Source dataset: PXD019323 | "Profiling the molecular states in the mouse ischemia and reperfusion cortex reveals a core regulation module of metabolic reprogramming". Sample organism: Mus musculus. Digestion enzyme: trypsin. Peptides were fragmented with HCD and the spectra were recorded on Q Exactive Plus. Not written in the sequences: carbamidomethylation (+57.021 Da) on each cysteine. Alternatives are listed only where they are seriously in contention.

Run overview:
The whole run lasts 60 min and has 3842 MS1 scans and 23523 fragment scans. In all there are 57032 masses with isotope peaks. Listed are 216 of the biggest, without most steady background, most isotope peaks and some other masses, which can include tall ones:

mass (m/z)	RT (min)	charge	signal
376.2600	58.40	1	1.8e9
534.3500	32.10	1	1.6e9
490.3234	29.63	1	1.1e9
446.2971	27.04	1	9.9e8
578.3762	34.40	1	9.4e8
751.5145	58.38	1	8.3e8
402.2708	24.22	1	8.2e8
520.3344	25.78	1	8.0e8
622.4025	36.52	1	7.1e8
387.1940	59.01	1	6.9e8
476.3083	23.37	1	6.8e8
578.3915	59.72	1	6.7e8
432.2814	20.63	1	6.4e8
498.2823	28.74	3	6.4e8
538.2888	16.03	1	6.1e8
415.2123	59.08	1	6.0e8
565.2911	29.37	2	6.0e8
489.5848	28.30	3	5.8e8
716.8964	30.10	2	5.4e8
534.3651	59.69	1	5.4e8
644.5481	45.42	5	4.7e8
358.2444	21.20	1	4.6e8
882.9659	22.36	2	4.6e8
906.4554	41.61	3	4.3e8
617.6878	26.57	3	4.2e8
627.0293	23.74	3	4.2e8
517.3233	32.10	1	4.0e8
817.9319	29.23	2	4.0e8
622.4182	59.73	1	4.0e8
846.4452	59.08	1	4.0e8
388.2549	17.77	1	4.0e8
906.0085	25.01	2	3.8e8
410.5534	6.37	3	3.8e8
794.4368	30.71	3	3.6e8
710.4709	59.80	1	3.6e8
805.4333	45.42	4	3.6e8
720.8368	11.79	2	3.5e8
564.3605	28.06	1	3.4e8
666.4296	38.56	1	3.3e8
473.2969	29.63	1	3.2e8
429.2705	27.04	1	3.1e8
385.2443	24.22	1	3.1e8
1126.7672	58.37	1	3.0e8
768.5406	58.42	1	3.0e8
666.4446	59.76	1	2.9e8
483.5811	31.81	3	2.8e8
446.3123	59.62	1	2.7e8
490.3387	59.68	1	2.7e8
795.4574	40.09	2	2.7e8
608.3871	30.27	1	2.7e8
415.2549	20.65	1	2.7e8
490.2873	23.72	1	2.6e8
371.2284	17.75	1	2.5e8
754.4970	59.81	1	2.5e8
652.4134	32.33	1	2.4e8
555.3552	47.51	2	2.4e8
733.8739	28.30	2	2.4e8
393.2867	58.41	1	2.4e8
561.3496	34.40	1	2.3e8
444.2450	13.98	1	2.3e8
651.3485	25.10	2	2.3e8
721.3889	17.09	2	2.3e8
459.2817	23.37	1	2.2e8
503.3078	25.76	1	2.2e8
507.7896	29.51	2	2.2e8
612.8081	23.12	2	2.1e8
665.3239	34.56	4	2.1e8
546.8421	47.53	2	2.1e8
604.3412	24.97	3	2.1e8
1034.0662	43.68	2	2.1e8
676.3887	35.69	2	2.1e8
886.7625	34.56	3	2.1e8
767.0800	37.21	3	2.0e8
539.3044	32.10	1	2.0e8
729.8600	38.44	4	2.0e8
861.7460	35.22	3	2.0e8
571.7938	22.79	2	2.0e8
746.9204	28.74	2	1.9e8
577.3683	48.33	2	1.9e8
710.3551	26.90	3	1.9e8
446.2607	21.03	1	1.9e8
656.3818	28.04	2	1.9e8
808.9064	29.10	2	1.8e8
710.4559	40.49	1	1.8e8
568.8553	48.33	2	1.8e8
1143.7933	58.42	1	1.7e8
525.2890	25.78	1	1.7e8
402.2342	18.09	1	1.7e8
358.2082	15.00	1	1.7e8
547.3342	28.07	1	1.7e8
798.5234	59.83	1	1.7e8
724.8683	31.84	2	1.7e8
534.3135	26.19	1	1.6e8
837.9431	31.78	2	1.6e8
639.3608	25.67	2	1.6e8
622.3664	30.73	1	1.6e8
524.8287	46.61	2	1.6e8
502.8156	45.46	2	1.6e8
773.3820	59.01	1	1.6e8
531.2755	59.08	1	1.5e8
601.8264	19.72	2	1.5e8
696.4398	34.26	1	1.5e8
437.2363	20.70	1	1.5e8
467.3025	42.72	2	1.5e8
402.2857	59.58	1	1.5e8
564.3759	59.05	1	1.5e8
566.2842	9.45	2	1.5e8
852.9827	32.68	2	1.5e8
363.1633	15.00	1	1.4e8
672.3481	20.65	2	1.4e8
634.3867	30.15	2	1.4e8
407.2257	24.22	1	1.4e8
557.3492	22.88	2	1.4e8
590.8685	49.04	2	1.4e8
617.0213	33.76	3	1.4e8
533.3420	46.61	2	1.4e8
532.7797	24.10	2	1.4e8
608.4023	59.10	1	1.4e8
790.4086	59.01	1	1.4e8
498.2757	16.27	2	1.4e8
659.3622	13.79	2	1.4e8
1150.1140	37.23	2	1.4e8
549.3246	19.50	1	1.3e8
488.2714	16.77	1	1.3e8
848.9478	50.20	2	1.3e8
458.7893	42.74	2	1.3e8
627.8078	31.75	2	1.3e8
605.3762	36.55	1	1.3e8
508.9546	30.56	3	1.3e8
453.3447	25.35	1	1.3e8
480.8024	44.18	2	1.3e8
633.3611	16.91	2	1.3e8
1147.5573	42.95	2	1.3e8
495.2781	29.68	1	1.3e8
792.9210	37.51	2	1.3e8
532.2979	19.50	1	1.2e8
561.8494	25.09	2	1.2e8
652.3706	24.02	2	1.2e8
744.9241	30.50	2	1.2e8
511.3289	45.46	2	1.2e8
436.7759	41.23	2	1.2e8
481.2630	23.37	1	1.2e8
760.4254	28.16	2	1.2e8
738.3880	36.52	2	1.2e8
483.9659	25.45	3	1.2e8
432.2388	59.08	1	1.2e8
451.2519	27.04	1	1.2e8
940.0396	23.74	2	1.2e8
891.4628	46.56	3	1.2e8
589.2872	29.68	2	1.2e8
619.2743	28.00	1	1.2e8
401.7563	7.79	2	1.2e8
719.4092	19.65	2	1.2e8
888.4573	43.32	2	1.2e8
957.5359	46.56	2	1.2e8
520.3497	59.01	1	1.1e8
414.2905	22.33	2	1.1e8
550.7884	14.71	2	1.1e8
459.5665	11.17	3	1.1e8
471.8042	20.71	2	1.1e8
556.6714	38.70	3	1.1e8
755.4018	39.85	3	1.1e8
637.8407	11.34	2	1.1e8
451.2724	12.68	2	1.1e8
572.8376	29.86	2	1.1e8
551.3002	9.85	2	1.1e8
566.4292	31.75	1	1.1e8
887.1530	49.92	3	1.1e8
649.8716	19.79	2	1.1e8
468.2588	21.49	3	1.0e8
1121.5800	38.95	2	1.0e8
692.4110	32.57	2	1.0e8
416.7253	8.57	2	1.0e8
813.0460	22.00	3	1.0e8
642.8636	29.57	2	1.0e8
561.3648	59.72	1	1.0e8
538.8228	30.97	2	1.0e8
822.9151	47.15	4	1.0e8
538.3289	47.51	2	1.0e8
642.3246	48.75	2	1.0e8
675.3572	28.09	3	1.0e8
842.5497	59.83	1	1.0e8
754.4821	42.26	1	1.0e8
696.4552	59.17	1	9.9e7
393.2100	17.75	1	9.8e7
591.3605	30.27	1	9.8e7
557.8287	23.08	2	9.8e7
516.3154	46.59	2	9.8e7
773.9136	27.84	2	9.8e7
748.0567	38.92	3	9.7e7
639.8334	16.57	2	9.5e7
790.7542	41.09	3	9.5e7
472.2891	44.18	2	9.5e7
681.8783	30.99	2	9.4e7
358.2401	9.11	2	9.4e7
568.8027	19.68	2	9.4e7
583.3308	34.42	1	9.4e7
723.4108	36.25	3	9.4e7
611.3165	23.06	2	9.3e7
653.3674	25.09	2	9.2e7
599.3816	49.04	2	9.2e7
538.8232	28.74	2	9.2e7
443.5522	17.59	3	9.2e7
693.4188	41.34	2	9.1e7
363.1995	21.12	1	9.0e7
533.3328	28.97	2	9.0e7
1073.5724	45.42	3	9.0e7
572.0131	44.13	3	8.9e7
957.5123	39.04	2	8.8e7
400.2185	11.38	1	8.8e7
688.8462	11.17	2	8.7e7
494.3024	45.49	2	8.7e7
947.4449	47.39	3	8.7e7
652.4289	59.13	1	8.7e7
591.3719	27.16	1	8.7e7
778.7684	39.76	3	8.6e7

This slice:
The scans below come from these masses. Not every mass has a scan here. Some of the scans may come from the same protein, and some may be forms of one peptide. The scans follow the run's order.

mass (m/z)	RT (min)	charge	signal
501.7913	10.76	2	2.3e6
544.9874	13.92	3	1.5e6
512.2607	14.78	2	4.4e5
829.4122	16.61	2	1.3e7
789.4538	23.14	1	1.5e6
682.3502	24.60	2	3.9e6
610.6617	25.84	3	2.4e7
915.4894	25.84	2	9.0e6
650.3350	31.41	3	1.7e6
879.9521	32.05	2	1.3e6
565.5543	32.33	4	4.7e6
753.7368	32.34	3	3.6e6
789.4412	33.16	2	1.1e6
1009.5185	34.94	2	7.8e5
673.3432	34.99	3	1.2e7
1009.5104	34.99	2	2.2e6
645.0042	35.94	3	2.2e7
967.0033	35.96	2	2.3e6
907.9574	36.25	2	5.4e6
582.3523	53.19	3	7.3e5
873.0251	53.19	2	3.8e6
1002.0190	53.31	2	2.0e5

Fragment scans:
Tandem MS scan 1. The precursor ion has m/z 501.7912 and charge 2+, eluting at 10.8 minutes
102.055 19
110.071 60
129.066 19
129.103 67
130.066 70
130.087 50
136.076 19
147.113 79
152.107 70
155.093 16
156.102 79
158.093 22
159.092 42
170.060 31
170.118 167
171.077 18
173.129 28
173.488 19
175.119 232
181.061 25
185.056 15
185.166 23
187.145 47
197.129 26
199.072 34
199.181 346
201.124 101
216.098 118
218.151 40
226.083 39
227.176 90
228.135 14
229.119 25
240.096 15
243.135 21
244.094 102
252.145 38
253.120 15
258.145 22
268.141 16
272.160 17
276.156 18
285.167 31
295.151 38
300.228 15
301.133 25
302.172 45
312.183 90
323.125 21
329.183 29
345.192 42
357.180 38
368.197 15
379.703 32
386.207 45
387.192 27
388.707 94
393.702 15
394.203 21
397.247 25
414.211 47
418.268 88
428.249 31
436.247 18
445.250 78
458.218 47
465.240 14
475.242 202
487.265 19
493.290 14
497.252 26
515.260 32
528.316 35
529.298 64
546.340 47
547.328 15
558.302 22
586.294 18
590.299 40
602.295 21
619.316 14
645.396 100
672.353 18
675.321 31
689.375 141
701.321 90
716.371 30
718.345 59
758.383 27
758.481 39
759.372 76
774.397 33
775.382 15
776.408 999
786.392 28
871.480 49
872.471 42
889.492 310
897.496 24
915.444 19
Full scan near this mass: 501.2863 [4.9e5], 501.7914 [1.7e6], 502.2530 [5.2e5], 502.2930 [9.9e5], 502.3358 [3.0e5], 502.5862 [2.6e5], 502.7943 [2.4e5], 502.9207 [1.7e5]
Proposed peptide: ILSK(hib)YHR
Assignment confidence: highly likely
Fragment assignments: 175.119 y(1), 312.183 y(2), 475.242 y(3), 689.375 y(4), 345.192 y(4)++, 776.408 y(5), 388.707 y(5)++, 889.492 y(6), 445.250 y(6)++, 227.176 b(2), 158.093 y(1)-NH3, 295.151 y(2)-NH3, 458.218 y(3)-NH3, 672.353 y(4)-NH3, 379.703 y(5)-H2O++, 871.480 y(6)-H2O, 872.471 y(6)-NH3, 436.247 y(6)-H2O++, 199.181 a(2), 173.129 internal-LS-CO, 201.124 internal-LS, 301.133 internal-YH, 302.172 internal-SK(hib), 515.260 internal-K(hib)YH, 602.295 internal-SK(hib)YH, 110.071 immonium H, 136.076 immonium Y

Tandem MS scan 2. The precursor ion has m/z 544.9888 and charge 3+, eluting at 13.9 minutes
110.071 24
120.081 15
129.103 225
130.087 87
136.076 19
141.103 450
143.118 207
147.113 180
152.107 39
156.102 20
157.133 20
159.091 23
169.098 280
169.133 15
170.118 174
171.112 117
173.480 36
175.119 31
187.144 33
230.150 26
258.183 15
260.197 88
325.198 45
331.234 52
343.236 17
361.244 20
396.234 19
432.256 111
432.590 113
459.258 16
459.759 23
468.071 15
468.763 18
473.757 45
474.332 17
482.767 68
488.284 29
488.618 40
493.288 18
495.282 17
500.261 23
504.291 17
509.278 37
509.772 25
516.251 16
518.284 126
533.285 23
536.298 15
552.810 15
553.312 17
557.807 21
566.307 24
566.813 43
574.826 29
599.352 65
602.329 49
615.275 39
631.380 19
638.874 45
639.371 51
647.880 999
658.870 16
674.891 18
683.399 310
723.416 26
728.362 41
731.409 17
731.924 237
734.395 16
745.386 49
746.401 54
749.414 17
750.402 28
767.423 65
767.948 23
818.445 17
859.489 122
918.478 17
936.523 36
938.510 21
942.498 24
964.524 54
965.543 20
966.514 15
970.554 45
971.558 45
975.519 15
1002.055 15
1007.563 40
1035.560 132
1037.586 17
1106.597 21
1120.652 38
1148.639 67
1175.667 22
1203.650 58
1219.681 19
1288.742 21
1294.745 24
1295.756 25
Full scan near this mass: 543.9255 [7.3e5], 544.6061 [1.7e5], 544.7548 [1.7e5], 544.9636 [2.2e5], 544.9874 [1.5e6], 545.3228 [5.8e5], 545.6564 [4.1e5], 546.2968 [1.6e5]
Proposed peptide: VAPAPARPSGPSK(hib)ALK
Assignment confidence: more likely than not
Fragment assignments: 147.113 y(1), 260.197 y(2), 331.234 y(3), 970.554 y(9), 599.352 y(11)++, 1294.745 y(12), 647.880 y(12)++, 683.399 y(13)++, 731.924 y(14)++, 488.284 y(14)+++, 171.112 b(2), 129.103 y(1)-H2O, 130.087 y(1)-NH3, 638.874 y(12)-H2O++, 639.371 y(12)-NH3++, 674.891 y(13)-NH3++, 723.416 y(14)-NH3++, 143.118 a(2), 141.103 internal-AP-CO, 169.098 internal-AP, 325.198 internal-PAR, 396.234 internal-APAR, 493.288 internal-PAPAR, 566.307 internal-PARPSG, 488.618 y(14)+++ isotope, 971.558 y(9) isotope, 1295.756 y(12) isotope

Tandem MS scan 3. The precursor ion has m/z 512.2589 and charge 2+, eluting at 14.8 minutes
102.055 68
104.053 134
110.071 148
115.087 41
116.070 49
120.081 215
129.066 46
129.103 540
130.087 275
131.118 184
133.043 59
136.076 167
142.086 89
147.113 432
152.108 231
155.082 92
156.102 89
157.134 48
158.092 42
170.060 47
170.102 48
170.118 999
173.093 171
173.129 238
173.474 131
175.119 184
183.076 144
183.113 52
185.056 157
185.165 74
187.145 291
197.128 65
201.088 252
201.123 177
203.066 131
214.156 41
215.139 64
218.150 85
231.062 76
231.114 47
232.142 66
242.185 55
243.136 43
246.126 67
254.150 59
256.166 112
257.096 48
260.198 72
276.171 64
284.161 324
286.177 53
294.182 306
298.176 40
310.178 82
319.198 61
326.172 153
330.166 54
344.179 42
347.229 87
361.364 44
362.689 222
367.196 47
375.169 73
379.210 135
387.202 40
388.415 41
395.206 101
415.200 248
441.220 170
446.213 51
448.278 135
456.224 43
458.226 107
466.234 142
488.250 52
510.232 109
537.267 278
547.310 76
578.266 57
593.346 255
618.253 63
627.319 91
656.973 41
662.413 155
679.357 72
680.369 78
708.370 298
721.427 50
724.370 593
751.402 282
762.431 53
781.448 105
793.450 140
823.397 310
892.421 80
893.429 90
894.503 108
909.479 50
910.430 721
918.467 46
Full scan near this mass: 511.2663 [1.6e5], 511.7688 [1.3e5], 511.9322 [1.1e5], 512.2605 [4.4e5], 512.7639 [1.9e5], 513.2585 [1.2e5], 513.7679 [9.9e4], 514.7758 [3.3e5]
Proposed peptide: ISDDK(hib)FGR
Assignment confidence: highly likely
Fragment assignments: 175.119 y(1), 232.142 y(2), 379.210 y(3), 593.346 y(4), 708.370 y(5), 823.397 y(6), 910.430 y(7), 201.123 b(2), 158.092 y(1)-NH3, 892.421 y(7)-H2O, 183.113 b(2)-H2O, 173.129 a(2), 120.081 immonium F, 893.429 y(7)-H2O isotope

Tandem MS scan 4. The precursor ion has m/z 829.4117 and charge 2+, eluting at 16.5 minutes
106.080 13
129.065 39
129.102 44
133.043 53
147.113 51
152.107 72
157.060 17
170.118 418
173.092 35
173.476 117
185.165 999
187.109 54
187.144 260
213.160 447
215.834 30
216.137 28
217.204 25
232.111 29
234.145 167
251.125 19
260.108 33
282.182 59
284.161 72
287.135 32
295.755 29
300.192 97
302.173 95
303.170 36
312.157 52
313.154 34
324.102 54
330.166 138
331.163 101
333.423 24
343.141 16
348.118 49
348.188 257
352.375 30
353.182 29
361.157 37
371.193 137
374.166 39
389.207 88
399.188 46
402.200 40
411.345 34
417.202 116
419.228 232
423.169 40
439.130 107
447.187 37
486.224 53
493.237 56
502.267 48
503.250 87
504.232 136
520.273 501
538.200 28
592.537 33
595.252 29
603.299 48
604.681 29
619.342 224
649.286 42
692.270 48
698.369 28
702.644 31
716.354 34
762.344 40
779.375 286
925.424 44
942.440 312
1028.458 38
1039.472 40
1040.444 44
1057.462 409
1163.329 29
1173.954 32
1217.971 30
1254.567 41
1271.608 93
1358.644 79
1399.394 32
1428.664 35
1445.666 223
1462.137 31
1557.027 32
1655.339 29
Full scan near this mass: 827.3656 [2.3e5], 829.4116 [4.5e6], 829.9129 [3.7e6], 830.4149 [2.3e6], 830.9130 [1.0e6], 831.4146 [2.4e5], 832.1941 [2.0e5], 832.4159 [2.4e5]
Proposed peptide: IVSSK(hib)DYCVTANSK
Assignment confidence: highly likely
Fragment assignments: 147.113 y(1), 234.145 y(2), 348.188 y(3), 419.228 y(4), 520.273 y(5), 619.342 y(6), 779.375 y(7), 942.440 y(8), 1057.462 y(9), 1271.608 y(10), 1358.644 y(11), 1445.666 y(12), 213.160 b(2), 300.192 b(3), 1039.472 b(8), 129.102 y(1)-H2O, 216.137 y(2)-H2O, 331.163 y(3)-NH3, 402.200 y(4)-NH3, 502.267 y(5)-H2O, 503.250 y(5)-NH3, 762.344 y(7)-NH3, 1040.444 y(9)-NH3, 1254.567 y(10)-NH3, 282.182 b(3)-H2O, 698.369 b(6)-H2O, 185.165 a(2), 173.092 internal-TA, 187.109 internal-VS, 232.111 internal-CV-CO, 260.108 internal-CV, 284.161 internal-SK(hib)-H2O, 287.135 internal-TAN, 302.173 internal-SK(hib), 324.102 internal-YC, 330.166 internal-K(hib)D, 361.157 internal-CVT, 371.193 internal-SSK(hib)-H2O, 374.166 internal-TANS, 389.207 internal-SSK(hib), 399.188 internal-SK(hib)D-H2O, 417.202 internal-SK(hib)D, 423.169 internal-YCV, 439.130 internal-DYC, 504.232 internal-SSK(hib)D, 538.200 internal-DYCV, 133.043 immonium C(cam)

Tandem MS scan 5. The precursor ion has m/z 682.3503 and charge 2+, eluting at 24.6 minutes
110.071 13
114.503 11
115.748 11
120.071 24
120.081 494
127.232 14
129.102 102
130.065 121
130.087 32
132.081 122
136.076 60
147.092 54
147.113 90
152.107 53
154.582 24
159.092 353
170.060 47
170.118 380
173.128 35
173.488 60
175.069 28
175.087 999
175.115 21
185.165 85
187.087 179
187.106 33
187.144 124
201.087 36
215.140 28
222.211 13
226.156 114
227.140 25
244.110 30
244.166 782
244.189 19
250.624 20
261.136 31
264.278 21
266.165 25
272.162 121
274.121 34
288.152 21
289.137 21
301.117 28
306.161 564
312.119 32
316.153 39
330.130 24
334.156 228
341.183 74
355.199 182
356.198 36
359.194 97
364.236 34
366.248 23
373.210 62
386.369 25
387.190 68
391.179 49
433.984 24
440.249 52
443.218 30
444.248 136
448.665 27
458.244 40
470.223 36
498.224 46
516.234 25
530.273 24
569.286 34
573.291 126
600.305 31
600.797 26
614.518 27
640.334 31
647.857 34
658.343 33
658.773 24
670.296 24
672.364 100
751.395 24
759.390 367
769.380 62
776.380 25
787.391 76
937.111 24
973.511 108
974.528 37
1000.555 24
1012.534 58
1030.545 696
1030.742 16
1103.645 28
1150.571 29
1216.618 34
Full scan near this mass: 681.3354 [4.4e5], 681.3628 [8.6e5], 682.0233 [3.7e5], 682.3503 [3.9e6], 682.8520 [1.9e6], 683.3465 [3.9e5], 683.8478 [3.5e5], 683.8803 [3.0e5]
Proposed peptide: FWGK(hib)SVEAEPK
Assignment confidence: highly likely
Fragment assignments: 147.113 y(1), 244.166 y(2), 373.210 y(3), 444.248 y(4), 573.291 y(5), 672.364 y(6), 759.390 y(7), 973.511 y(8), 1030.545 y(9), 1216.618 y(10), 334.156 b(2), 391.179 b(3), 129.102 y(1)-H2O, 130.087 y(1)-NH3, 226.156 y(2)-H2O, 227.140 y(2)-NH3, 355.199 y(3)-H2O, 1012.534 y(9)-H2O, 600.305 y(10)-NH3++, 306.161 a(2), 187.106 internal-SV, 201.087 internal-EA, 244.110 internal-WG, 272.162 internal-GK(hib), 312.119 internal-EAE-H2O, 316.153 internal-SVE, 330.130 internal-EAE, 341.183 internal-GK(hib)S-H2O, 359.194 internal-GK(hib)S, 387.190 internal-SVEA, 458.244 internal-WGK(hib), 120.081 immonium F, 159.092 immonium W

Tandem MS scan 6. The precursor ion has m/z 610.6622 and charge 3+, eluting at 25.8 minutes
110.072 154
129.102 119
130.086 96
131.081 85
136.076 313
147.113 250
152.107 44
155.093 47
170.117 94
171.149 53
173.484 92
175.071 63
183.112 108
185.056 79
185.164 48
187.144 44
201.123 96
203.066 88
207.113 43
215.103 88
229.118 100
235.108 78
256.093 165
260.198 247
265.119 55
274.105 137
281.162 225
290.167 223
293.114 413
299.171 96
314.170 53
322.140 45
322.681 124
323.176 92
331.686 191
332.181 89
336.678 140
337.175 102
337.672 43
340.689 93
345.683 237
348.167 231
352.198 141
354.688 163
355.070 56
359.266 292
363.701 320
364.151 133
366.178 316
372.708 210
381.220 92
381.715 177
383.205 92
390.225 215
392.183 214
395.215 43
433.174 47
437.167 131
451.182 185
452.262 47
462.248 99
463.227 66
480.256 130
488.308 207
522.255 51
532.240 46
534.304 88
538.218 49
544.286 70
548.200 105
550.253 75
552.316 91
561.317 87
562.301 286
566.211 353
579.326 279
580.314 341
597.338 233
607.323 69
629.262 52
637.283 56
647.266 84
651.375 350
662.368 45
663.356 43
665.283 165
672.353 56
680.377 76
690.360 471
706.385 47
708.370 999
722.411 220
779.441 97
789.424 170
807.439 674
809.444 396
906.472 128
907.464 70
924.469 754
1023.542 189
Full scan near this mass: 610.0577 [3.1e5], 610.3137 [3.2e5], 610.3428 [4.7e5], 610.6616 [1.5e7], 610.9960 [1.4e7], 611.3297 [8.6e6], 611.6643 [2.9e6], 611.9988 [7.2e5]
Proposed peptide: EVHK(hib)QVVDSAYEVIK
Assignment confidence: highly likely
Fragment assignments: 147.113 y(1), 260.198 y(2), 359.266 y(3), 488.308 y(4), 651.375 y(5), 722.411 y(6), 809.444 y(7), 924.469 y(8), 1023.542 y(9), 229.118 b(2), 366.178 b(3), 580.314 b(4), 708.370 b(5), 354.688 b(5)++, 807.439 b(6), 129.102 y(1)-H2O, 130.086 y(1)-NH3, 348.167 b(3)-H2O, 562.301 b(4)-H2O, 690.360 b(5)-H2O, 345.683 b(5)-H2O++, 789.424 b(6)-H2O, 395.215 b(6)-H2O++, 201.123 a(2), 552.316 a(4), 680.377 a(5), 779.441 a(6), 175.071 internal-DS-CO, 185.056 internal-DS-H2O, 203.066 internal-DS, 207.113 internal-AY-CO, 215.103 internal-VD, 235.108 internal-AY, 256.093 internal-DSA-H2O, 265.119 internal-YE-CO, 274.105 internal-DSA, 293.114 internal-YE, 314.170 internal-VVD, 322.140 internal-SAY, 352.198 internal-HK(hib), 364.151 internal-AYE, 392.183 internal-YEV, 437.167 internal-DSAY, 451.182 internal-SAYE, 480.256 internal-HK(hib)Q, 579.326 internal-VHK(hib)Q, 110.072 immonium H, 136.076 immonium Y

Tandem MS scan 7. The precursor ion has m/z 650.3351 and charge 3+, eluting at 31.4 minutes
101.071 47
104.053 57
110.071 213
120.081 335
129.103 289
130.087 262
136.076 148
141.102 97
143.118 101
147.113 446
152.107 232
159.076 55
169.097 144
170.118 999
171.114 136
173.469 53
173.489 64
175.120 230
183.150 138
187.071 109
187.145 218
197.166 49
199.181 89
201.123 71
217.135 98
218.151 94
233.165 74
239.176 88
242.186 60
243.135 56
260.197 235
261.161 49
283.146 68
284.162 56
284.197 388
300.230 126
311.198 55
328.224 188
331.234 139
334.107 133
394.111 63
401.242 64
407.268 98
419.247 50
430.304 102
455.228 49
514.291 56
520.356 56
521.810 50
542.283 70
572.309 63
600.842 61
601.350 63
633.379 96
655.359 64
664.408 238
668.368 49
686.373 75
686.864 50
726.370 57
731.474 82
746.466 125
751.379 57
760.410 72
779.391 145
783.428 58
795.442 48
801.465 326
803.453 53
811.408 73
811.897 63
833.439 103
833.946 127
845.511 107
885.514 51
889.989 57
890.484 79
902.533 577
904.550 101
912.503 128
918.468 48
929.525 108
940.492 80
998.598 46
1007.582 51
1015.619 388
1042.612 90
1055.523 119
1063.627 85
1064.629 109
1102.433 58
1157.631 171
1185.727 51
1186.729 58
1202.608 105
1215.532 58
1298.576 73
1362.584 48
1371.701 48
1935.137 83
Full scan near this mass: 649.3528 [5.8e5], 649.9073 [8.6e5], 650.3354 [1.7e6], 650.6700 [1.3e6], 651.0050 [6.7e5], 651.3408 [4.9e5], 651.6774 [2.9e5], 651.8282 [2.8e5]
Proposed peptide: LK(hib)GEMM(ox)DLQHGSLFLK
Assignment confidence: about even
Alternative assignments: LK(hib)GEM(ox)MDLQHGSLFLK, about even
The site of the modification is ambiguous.
Fragment assignments under the best match: 147.113 y(1), 260.197 y(2), 407.268 y(3), 520.356 y(4), 664.408 y(6), 801.465 y(7), 401.242 y(7)++, 929.525 y(8), 1042.612 y(9), 521.810 y(9)++, 1157.631 y(10), 811.408 y(14)++, 918.468 y(15)++, 328.224 b(2), 514.291 b(4), 129.103 y(1)-H2O, 130.087 y(1)-NH3, 242.186 y(2)-H2O, 912.503 y(8)-NH3, 779.391 y(14)-CH4SO++, 311.198 b(2)-NH3, 300.230 a(2), 394.111 internal-MM(ox)D, 101.071 immonium Q, 104.053 immonium M, 110.071 immonium H, 120.081 immonium F

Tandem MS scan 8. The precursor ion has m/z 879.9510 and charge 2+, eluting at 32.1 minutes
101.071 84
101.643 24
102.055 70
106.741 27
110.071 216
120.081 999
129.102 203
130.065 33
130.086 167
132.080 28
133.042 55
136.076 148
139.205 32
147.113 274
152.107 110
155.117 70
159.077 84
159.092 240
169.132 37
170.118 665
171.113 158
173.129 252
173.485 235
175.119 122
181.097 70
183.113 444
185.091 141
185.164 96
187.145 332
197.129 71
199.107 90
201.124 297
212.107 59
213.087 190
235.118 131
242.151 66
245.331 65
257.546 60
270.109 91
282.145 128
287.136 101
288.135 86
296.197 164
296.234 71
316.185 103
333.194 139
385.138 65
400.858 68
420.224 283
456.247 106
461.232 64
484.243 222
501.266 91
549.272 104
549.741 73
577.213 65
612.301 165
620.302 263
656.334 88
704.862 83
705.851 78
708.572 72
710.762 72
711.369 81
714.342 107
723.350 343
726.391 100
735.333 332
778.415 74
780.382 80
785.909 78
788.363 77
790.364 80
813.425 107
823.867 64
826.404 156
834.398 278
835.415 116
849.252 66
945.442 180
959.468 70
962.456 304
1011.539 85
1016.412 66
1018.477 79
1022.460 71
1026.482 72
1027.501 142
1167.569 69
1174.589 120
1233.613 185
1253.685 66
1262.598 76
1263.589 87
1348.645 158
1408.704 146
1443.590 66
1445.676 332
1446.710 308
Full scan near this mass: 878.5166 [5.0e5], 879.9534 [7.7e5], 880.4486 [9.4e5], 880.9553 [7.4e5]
Proposed peptide: VTLPDGK(hib)QVDAESWK
Assignment confidence: highly likely
Fragment assignments: 147.113 y(1), 333.194 y(2), 420.224 y(3), 549.272 y(4), 620.302 y(5), 735.333 y(6), 834.398 y(7), 962.456 y(8), 1233.613 y(10), 1348.645 y(11), 1445.676 y(12), 723.350 y(12)++, 201.124 b(2), 129.102 y(1)-H2O, 130.086 y(1)-NH3, 945.442 y(8)-NH3, 714.342 y(12)-H2O++, 183.113 b(2)-H2O, 296.197 b(3)-H2O, 1408.704 b(13)-H2O, 704.862 b(13)-H2O++, 173.129 a(2), 270.109 internal-PDG, 484.243 internal-PDGK(hib), 612.301 internal-PDGK(hib)Q, 711.369 internal-PDGK(hib)QV, 101.071 immonium Q, 102.055 immonium E, 159.092 immonium W

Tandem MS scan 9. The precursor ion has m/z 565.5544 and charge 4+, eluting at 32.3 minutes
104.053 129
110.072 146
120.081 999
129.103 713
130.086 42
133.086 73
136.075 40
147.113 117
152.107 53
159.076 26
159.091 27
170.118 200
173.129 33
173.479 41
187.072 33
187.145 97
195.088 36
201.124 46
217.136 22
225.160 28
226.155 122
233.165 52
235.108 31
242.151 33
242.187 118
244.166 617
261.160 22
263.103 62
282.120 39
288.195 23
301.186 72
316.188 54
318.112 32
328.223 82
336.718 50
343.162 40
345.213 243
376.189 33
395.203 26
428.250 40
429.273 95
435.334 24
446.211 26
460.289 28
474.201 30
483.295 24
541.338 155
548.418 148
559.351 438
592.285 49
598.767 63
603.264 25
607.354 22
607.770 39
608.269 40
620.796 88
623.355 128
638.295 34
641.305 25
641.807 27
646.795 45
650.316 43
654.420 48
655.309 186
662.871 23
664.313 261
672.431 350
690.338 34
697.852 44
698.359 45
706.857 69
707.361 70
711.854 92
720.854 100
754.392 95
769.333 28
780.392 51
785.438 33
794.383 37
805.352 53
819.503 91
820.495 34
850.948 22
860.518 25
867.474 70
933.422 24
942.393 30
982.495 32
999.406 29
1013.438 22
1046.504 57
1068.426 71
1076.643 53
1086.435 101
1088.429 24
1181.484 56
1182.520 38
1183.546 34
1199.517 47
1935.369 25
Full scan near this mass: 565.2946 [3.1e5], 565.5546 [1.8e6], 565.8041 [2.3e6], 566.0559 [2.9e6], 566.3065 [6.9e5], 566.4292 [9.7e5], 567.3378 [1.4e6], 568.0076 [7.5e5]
Proposed peptide: LKGEMMDLQHGSLFLK(hib)TPK
Assignment confidence: highly likely
Fragment assignments: 147.113 y(1), 244.166 y(2), 345.213 y(3), 559.351 y(4), 672.431 y(5), 336.718 y(5)++, 819.503 y(6), 1076.643 y(9), 607.354 y(10)++, 785.438 y(13)++, 850.948 y(14)++, 242.187 b(2), 428.250 b(4), 690.338 b(6), 805.352 b(7), 1046.504 b(9), 1183.546 b(10), 592.285 b(10)++, 620.796 b(11)++, 664.313 b(12)++, 720.854 b(13)++, 794.383 b(14)++, 129.103 y(1)-H2O, 130.086 y(1)-NH3, 226.155 y(2)-H2O, 541.338 y(4)-H2O, 654.420 y(5)-H2O, 662.871 y(11)-NH3++, 225.160 b(2)-NH3, 655.309 b(12)-H2O++, 711.854 b(13)-H2O++, 159.076 internal-GE-CO, 173.129 internal-SL-CO, 187.072 internal-GE, 195.088 internal-HG, 201.124 internal-SL, 233.165 internal-LF-CO, 242.151 internal-LQ, 261.160 internal-LF, 282.120 internal-HGS, 288.195 internal-K(hib)T-CO, 316.188 internal-K(hib)T, 318.112 internal-GEM, 328.223 internal-LK(hib), 395.203 internal-HGSL, 429.273 internal-LK(hib)T, 446.211 internal-KGEM, 104.053 immonium M, 110.072 immonium H, 120.081 immonium F

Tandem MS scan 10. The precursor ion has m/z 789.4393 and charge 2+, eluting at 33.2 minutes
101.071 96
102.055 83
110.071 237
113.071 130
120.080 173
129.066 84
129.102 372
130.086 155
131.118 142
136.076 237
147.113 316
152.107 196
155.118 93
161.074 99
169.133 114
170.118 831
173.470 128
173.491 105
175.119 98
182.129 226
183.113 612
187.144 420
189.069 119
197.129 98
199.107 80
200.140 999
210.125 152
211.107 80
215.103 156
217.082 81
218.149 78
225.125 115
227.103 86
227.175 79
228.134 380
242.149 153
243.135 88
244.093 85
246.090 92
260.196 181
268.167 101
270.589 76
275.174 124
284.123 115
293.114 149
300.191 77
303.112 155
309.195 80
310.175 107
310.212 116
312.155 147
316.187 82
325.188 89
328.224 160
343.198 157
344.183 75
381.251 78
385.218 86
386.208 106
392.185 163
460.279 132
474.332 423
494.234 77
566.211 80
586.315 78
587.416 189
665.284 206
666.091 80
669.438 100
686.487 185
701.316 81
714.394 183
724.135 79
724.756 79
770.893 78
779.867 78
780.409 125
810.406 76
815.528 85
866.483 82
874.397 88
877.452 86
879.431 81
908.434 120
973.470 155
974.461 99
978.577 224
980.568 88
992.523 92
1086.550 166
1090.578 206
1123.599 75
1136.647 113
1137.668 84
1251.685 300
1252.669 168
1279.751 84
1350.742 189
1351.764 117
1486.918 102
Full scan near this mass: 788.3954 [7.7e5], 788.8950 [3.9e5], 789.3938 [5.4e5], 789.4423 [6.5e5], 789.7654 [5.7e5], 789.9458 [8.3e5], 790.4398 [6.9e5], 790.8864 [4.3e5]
Proposed peptide: QVVDSAYEVIK(hib)LK
Assignment confidence: highly likely
Fragment assignments: 147.113 y(1), 260.196 y(2), 474.332 y(3), 587.416 y(4), 686.487 y(5), 815.528 y(6), 978.577 y(7), 1136.647 y(9), 1251.685 y(10), 1350.742 y(11), 228.134 b(2), 129.102 y(1)-H2O, 130.086 y(1)-NH3, 210.125 b(2)-H2O, 211.107 b(2)-NH3, 309.195 b(3)-H2O, 310.175 b(3)-NH3, 874.397 b(8)-H2O, 973.470 b(9)-H2O, 974.461 b(9)-NH3, 1086.550 b(10)-H2O, 101.071 a(1), 200.140 a(2), 392.185 internal-YEV, 102.055 immonium E, 136.076 immonium Y

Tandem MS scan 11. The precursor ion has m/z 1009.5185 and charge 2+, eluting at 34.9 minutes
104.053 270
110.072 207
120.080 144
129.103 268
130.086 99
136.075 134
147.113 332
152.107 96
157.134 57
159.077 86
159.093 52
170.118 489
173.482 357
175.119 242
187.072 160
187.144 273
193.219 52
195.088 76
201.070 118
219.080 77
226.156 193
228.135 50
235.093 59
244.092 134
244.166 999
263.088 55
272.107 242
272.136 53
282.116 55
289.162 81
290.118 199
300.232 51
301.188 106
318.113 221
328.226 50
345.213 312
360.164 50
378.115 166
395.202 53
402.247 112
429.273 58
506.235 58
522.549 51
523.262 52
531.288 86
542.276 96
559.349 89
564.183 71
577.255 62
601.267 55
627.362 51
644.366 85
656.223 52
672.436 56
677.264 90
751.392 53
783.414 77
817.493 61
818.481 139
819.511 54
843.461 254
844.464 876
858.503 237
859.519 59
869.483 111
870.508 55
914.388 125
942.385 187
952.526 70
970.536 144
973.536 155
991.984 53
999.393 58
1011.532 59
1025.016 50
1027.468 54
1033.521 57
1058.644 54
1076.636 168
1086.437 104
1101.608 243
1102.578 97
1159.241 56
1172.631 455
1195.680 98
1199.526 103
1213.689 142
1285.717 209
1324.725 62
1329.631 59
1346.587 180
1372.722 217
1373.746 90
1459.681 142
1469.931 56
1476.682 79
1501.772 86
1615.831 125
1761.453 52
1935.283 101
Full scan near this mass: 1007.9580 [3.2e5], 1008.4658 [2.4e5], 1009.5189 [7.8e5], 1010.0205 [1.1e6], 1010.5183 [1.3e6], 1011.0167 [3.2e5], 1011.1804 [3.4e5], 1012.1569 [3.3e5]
Against scan 9, this peptide measures about 241.17 Da lighter. The peaks in common include that scan's y(1), y(2), y(3), y(4), y(5), y(6) and y(9). Moved by the same mass: scan 9's b(7) to 564.183 (b(5) here), b(10) to 942.385 (b(8) here).
Proposed peptide: GEMMDLQHGSLFLK(hib)TPK
Assignment confidence: highly likely
Fragment assignments: 147.113 y(1), 244.166 y(2), 345.213 y(3), 559.349 y(4), 672.436 y(5), 819.511 y(6), 1076.636 y(9), 1213.689 y(10), 187.072 b(2), 318.113 b(3), 564.183 b(5), 677.264 b(6), 942.385 b(8), 999.393 b(9), 1086.437 b(10), 1199.526 b(11), 1346.587 b(12), 1459.681 b(13), 129.103 y(1)-H2O, 130.086 y(1)-NH3, 226.156 y(2)-H2O, 1058.644 y(9)-H2O, 1195.680 y(10)-H2O, 1324.725 y(11)-NH3, 159.077 a(2), 290.118 a(3), 914.388 a(8), 378.115 internal-MMD, 395.202 internal-HGSL, 429.273 internal-LK(hib)T, 104.053 immonium M, 110.072 immonium H, 120.080 immonium F

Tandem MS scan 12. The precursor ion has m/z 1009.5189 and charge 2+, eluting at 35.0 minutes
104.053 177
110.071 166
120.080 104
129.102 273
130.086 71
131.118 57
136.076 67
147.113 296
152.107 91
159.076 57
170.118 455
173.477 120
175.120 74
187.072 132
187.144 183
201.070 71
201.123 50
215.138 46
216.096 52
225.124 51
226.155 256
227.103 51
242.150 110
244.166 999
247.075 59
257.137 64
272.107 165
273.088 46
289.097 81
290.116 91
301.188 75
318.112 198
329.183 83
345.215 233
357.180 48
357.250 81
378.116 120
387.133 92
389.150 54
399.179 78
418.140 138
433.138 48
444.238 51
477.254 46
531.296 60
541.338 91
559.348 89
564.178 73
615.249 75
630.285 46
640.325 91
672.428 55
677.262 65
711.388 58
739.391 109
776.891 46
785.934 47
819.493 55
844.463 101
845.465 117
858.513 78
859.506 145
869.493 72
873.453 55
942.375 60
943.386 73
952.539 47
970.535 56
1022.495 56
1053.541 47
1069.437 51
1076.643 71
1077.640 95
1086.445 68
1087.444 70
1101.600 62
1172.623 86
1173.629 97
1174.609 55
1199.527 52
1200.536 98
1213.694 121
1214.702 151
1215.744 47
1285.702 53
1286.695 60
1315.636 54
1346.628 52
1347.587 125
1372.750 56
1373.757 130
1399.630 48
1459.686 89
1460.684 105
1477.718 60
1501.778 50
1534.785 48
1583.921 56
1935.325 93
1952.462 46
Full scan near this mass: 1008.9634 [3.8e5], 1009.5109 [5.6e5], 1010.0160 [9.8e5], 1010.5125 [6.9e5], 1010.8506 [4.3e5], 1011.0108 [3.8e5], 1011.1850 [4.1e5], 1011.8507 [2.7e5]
The same precursor as scan 11 and at about the same time. Shared peaks include scan 11's y(1), y(2), y(3), y(4), y(5), y(6), y(9) and y(10).
Proposed peptide: GEMMDLQHGSLFLK(hib)TPK
Assignment confidence: highly likely
Fragment assignments: 147.113 y(1), 244.166 y(2), 345.215 y(3), 559.348 y(4), 672.428 y(5), 819.493 y(6), 1076.643 y(9), 1213.694 y(10), 187.072 b(2), 318.112 b(3), 564.178 b(5), 677.262 b(6), 942.375 b(8), 1086.445 b(10), 1199.527 b(11), 1459.686 b(13), 129.102 y(1)-H2O, 130.086 y(1)-NH3, 226.155 y(2)-H2O, 541.338 y(4)-H2O, 159.076 a(2), 290.116 a(3), 357.180 internal-DLQ, 378.116 internal-MMD, 104.053 immonium M, 110.071 immonium H, 120.080 immonium F, 1077.640 y(9) isotope, 1087.444 b(10) isotope, 1214.702 y(10) isotope, 1460.684 b(13) isotope

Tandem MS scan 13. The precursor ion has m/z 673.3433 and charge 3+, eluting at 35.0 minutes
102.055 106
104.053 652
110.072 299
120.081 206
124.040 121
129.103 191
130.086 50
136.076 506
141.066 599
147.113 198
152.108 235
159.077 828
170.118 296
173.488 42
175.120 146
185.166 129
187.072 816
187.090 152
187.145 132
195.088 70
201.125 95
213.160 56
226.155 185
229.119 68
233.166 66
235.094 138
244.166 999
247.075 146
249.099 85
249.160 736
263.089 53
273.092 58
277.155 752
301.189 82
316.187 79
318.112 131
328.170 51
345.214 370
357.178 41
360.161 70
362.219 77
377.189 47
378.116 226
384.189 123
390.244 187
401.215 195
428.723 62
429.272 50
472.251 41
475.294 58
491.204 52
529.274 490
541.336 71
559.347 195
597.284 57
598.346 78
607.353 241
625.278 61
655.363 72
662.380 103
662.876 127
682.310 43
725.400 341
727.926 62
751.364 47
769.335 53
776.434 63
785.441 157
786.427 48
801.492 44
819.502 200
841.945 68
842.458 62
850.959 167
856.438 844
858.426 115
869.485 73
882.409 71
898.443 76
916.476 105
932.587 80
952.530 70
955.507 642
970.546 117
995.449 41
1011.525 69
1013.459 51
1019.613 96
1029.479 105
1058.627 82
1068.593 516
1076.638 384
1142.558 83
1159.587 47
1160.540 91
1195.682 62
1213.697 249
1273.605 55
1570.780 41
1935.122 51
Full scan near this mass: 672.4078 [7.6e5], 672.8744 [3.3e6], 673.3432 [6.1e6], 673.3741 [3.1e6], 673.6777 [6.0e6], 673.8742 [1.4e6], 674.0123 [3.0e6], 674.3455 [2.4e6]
Same neutral mass as scan 11, at another charge and at about the same time. Shared peaks include scan 11's b(3), y(1), y(2), y(3), y(4), y(6), y(9) and y(10).
Proposed peptide: GEMMDLQHGSLFLK(hib)TPK
Assignment confidence: highly likely
Fragment assignments: 147.113 y(1), 244.166 y(2), 345.214 y(3), 559.347 y(4), 819.502 y(6), 932.587 y(7), 1019.613 y(8), 1076.638 y(9), 1213.697 y(10), 607.353 y(10)++, 727.926 y(12)++, 785.441 y(13)++, 850.959 y(14)++, 916.476 y(15)++, 187.072 b(2), 318.112 b(3), 129.103 y(1)-H2O, 130.086 y(1)-NH3, 226.155 y(2)-H2O, 541.336 y(4)-H2O, 801.492 y(6)-H2O, 1058.627 y(9)-H2O, 1195.682 y(10)-H2O, 598.346 y(10)-H2O++, 662.380 y(11)-H2O++, 776.434 y(13)-H2O++, 841.945 y(14)-H2O++, 491.204 b(9)-H2O++, 159.077 a(2), 195.088 internal-HG, 201.125 internal-SL, 229.119 internal-DL, 235.094 internal-MM-CO, 247.075 internal-MD, 263.089 internal-MM, 316.187 internal-K(hib)T, 357.178 internal-DLQ, 360.161 internal-MDL, 378.116 internal-MMD, 429.272 internal-LK(hib)T, 475.294 internal-FLK(hib), 102.055 immonium E, 104.053 immonium M, 110.072 immonium H, 120.081 immonium F, 662.876 y(11)-H2O++ isotope

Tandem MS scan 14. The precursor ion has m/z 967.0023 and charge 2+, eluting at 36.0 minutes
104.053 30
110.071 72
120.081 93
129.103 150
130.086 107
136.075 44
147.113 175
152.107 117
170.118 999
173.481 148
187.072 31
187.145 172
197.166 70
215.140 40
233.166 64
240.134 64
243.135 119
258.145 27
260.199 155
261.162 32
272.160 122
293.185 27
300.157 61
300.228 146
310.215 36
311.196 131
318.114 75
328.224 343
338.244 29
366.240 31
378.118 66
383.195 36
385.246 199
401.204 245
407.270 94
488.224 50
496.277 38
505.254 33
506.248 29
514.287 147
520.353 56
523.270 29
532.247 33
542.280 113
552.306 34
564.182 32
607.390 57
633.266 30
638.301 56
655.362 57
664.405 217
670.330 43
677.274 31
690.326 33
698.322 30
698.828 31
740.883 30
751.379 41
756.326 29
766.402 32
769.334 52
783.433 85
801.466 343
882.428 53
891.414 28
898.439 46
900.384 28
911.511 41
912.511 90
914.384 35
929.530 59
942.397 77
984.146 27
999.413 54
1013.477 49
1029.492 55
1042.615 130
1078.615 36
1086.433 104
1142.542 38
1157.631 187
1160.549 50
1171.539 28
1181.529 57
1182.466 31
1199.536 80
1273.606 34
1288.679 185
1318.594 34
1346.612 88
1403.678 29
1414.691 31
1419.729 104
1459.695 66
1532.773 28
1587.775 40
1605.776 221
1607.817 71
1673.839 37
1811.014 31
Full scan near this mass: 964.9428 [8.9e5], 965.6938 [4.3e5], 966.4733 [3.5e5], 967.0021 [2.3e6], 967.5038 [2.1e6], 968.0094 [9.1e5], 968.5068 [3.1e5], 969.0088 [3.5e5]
Proposed peptide: LK(hib)GEMMDLQHGSLFLK
Assignment confidence: highly likely
Fragment assignments: 147.113 y(1), 260.199 y(2), 407.270 y(3), 520.353 y(4), 607.390 y(5), 664.405 y(6), 801.466 y(7), 929.530 y(8), 1042.615 y(9), 1157.631 y(10), 1288.679 y(11), 1419.729 y(12), 1605.776 y(14), 328.224 b(2), 385.246 b(3), 514.287 b(4), 891.414 b(7), 1673.839 b(14), 129.103 y(1)-H2O, 130.086 y(1)-NH3, 911.511 y(8)-H2O, 912.511 y(8)-NH3, 1587.775 y(14)-H2O, 310.215 b(2)-H2O, 311.196 b(2)-NH3, 496.277 b(4)-H2O, 698.322 b(12)-H2O++, 698.828 b(12)-NH3++, 300.228 a(2), 187.072 internal-GE, 233.166 internal-LF-CO, 240.134 internal-GSL-H2O, 258.145 internal-GSL, 261.162 internal-LF, 272.160 internal-K(hib)G, 318.114 internal-GEM, 378.118 internal-MMD, 383.195 internal-K(hib)GE-H2O, 401.204 internal-K(hib)GE, 532.247 internal-K(hib)GEM, 104.053 immonium M, 110.071 immonium H, 120.081 immonium F

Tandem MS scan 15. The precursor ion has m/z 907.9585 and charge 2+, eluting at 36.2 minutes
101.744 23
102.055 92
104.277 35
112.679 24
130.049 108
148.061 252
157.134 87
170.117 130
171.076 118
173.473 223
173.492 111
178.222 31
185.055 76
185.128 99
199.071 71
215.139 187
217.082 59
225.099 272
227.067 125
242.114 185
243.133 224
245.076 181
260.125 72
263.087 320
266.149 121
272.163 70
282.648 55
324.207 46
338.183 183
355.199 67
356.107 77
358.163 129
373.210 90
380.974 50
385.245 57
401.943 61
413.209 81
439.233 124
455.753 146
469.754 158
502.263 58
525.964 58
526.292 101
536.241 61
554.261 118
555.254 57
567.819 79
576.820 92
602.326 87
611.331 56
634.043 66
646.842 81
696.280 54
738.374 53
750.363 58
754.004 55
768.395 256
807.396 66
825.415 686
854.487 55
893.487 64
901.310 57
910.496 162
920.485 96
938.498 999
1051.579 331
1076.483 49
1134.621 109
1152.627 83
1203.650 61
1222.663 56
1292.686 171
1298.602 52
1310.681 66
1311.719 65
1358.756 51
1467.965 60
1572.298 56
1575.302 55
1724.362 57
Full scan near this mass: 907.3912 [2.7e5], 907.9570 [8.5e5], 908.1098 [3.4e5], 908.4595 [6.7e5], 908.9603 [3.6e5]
Proposed peptide: SHLTDK(hib)GILTSALEDE
Assignment confidence: highly likely
Fragment assignments: 148.061 y(1), 263.087 y(2), 225.099 b(2), 338.183 b(3), 439.233 b(4), 554.261 b(5), 768.395 b(6), 825.415 b(7), 938.498 b(8), 469.754 b(8)++, 1051.579 b(9), 526.292 b(9)++, 1152.627 b(10), 576.820 b(10)++, 1310.681 b(12), 130.049 y(1)-H2O, 245.076 y(2)-H2O, 536.241 b(5)-H2O, 807.396 b(7)-H2O, 920.485 b(8)-H2O, 1134.621 b(10)-H2O, 567.819 b(10)-H2O++, 611.331 b(11)-H2O++, 1292.686 b(12)-H2O, 646.842 b(12)-H2O++, 157.134 internal-AL-CO, 185.128 internal-AL, 199.071 internal-TD-H2O, 215.139 internal-LT, 217.082 internal-TD, 242.114 internal-TSA-H2O, 243.133 internal-LE, 260.125 internal-TSA, 272.163 internal-K(hib)G, 358.163 internal-LED, 373.210 internal-LTSA, 385.245 internal-K(hib)GI, 102.055 immonium E

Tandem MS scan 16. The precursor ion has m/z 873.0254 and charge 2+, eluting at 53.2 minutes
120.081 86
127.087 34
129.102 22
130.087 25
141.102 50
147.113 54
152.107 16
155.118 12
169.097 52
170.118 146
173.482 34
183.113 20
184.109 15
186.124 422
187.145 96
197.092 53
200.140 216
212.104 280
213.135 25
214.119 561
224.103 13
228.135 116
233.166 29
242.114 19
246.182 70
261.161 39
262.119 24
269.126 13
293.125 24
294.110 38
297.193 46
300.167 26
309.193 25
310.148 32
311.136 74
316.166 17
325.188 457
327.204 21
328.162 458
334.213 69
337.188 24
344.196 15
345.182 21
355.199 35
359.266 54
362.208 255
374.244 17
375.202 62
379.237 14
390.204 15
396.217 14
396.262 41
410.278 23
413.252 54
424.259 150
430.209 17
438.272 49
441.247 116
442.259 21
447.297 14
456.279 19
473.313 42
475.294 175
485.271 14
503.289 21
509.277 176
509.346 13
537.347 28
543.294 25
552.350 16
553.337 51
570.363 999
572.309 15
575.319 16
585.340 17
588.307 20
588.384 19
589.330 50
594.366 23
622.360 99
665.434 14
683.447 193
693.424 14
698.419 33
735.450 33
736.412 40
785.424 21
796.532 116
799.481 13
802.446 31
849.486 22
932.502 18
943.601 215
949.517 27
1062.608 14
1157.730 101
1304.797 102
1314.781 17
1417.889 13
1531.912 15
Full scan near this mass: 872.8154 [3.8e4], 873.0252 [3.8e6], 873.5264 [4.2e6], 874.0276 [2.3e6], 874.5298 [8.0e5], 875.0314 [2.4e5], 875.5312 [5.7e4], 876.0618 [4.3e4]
Proposed peptide: NVNIFK(hib)FIIPNIVK
Assignment confidence: highly likely
Fragment assignments: 147.113 y(1), 246.182 y(2), 359.266 y(3), 473.313 y(4), 570.363 y(5), 683.447 y(6), 796.532 y(7), 943.601 y(8), 1157.730 y(9), 1304.797 y(10), 1417.889 y(11), 214.119 b(2), 328.162 b(3), 441.247 b(4), 802.446 b(6), 949.517 b(7), 1062.608 b(8), 129.102 y(1)-H2O, 130.087 y(1)-NH3, 456.279 y(4)-NH3, 553.337 y(5)-NH3, 197.092 b(2)-NH3, 310.148 b(3)-H2O, 311.136 b(3)-NH3, 785.424 b(6)-NH3, 186.124 a(2), 300.167 a(3), 413.252 a(4), 184.109 internal-PN-CO, 200.140 internal-NI-CO, 212.104 internal-PN, 228.135 internal-NI, 233.166 internal-IF-CO, 261.161 internal-IF, 325.188 internal-IPN, 327.204 internal-VNI, 334.213 internal-FK(hib)-CO, 362.208 internal-FK(hib), 374.244 internal-FII, 375.202 internal-NIF, 424.259 internal-PNIV, 438.272 internal-IIPN, 475.294 internal-IFK(hib), 509.277 internal-FK(hib)F, 622.360 internal-IFK(hib)F, 120.081 immonium F

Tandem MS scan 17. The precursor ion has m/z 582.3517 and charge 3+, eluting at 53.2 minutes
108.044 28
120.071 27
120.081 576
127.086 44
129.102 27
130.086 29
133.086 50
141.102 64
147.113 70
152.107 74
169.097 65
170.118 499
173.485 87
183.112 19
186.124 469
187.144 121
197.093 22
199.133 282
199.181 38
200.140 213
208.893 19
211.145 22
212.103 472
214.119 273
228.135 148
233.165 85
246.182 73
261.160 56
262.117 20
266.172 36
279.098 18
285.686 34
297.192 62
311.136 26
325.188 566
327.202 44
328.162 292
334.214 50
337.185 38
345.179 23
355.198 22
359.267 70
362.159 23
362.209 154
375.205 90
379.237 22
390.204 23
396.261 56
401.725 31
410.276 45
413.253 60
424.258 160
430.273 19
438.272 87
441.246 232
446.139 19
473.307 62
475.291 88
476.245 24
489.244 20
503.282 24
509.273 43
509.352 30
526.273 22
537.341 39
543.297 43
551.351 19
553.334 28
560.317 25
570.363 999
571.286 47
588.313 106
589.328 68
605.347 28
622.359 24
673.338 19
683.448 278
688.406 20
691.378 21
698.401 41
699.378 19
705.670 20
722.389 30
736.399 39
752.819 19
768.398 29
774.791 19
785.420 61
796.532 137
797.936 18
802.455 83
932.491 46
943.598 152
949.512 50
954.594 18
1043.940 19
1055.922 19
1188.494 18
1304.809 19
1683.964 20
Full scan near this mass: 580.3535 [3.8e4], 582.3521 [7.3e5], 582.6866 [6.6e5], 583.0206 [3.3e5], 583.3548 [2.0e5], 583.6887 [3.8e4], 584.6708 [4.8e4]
The same neutral mass as scan 16, in a different charge state and at about the same time. The peaks in common include that scan's y(2), y(3), y(4), y(5), y(6), y(7), y(8) and y(10).
Proposed peptide: NVNIFK(hib)FIIPNIVK
Assignment confidence: highly likely
Fragment assignments: 147.113 y(1), 246.182 y(2), 359.267 y(3), 473.307 y(4), 570.363 y(5), 285.686 y(5)++, 683.448 y(6), 796.532 y(7), 943.598 y(8), 1304.809 y(10), 214.119 b(2), 328.162 b(3), 441.246 b(4), 588.313 b(5), 802.455 b(6), 401.725 b(6)++, 949.512 b(7), 129.102 y(1)-H2O, 130.086 y(1)-NH3, 553.334 y(5)-NH3, 197.093 b(2)-NH3, 311.136 b(3)-NH3, 571.286 b(5)-NH3, 785.420 b(6)-NH3, 932.491 b(7)-NH3, 186.124 a(2), 413.253 a(4), 560.317 a(5), 200.140 internal-NI-CO, 211.145 internal-IP, 212.103 internal-PN, 228.135 internal-NI, 233.165 internal-IF-CO, 261.160 internal-IF, 325.188 internal-IPN, 327.202 internal-VNI, 334.214 internal-FK(hib)-CO, 362.209 internal-FK(hib), 375.205 internal-NIF, 424.258 internal-PNIV, 438.272 internal-IIPN, 475.291 internal-IFK(hib), 622.359 internal-IFK(hib)F, 120.081 immonium F

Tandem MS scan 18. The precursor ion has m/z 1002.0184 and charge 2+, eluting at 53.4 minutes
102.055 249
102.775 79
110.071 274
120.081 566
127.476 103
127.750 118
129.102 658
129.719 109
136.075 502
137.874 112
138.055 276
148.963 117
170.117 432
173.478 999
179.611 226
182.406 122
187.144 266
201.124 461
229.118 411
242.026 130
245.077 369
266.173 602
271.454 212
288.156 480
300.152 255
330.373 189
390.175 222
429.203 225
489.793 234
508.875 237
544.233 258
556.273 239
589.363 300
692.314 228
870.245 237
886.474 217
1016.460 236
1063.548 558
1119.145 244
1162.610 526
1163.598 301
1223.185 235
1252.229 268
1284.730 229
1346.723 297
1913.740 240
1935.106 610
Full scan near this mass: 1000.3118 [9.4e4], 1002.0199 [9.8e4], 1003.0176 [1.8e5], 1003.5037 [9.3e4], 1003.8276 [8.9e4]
Proposed peptide: DLADELALVDVMEDK(hib)LK
Assignment confidence: less likely
Alternative assignments: DLADELALVDVMEDKLK(hib), less likely
The site of the modification is ambiguous.
Fragment assignments under the best match: 589.363 y(4), 1063.548 y(8), 1162.610 y(9), 1346.723 y(11), 229.118 b(2), 300.152 b(3), 544.233 b(5), 129.102 y(1)-H2O, 201.124 a(2), 429.203 internal-LADE, 102.055 immonium E

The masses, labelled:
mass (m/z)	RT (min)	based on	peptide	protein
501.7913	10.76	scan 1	ILSK(hib)YHR	Cds2
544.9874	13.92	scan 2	VAPAPARPSGPSK(hib)ALK (uncertain)	Arcn1, if the peptide is right
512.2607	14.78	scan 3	ISDDK(hib)FGR	Arcn1
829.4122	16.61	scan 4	IVSSK(hib)DYCVTANSK	Ldha
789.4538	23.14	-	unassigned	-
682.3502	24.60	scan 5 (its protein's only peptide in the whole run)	FWGK(hib)SVEAEPK	Osbpl1a (rests on one peptide)
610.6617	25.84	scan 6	EVHK(hib)QVVDSAYEVIK	Ldha
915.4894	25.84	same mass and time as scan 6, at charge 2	EVHK(hib)QVVDSAYEVIK	Ldha
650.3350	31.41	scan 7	LK(hib)GEMM(ox)DLQHGSLFLK (site uncertain)	Ldha
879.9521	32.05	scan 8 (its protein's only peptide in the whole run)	VTLPDGK(hib)QVDAESWK	Tars1 (rests on one peptide)
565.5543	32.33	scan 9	LKGEMMDLQHGSLFLK(hib)TPK	Ldha
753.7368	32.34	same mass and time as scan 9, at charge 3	LKGEMMDLQHGSLFLK(hib)TPK	Ldha
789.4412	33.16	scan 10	QVVDSAYEVIK(hib)LK	Ldha
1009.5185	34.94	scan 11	GEMMDLQHGSLFLK(hib)TPK	Ldha
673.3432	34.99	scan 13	GEMMDLQHGSLFLK(hib)TPK	Ldha
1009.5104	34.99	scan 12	GEMMDLQHGSLFLK(hib)TPK	Ldha
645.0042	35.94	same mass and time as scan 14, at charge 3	LK(hib)GEMMDLQHGSLFLK	Ldha
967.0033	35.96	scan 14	LK(hib)GEMMDLQHGSLFLK	Ldha
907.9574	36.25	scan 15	SHLTDK(hib)GILTSALEDE	Cds2
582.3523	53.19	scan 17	NVNIFK(hib)FIIPNIVK	Ldha
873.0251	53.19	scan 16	NVNIFK(hib)FIIPNIVK	Ldha
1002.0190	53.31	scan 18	DLADELALVDVMEDK(hib)LK (only a guess)	Ldha, if the peptide is right

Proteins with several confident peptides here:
- Scans 1 and 15: 2 peptides of Phosphatidate cytidylyltransferase 2 (Cds2, Q99L43). These scans cover residues 160-166 and 429-444 of its 444 residues.
- Scans 4, 6, 7, 9, 10, 11, 12, 13, 14, 16 and 17: 7 peptides of L-lactate dehydrogenase A chain (Ldha, P06151). These scans cover residues 58-90, 113-126 and 229-245 of its 332 residues. Scan 18 may belong here too.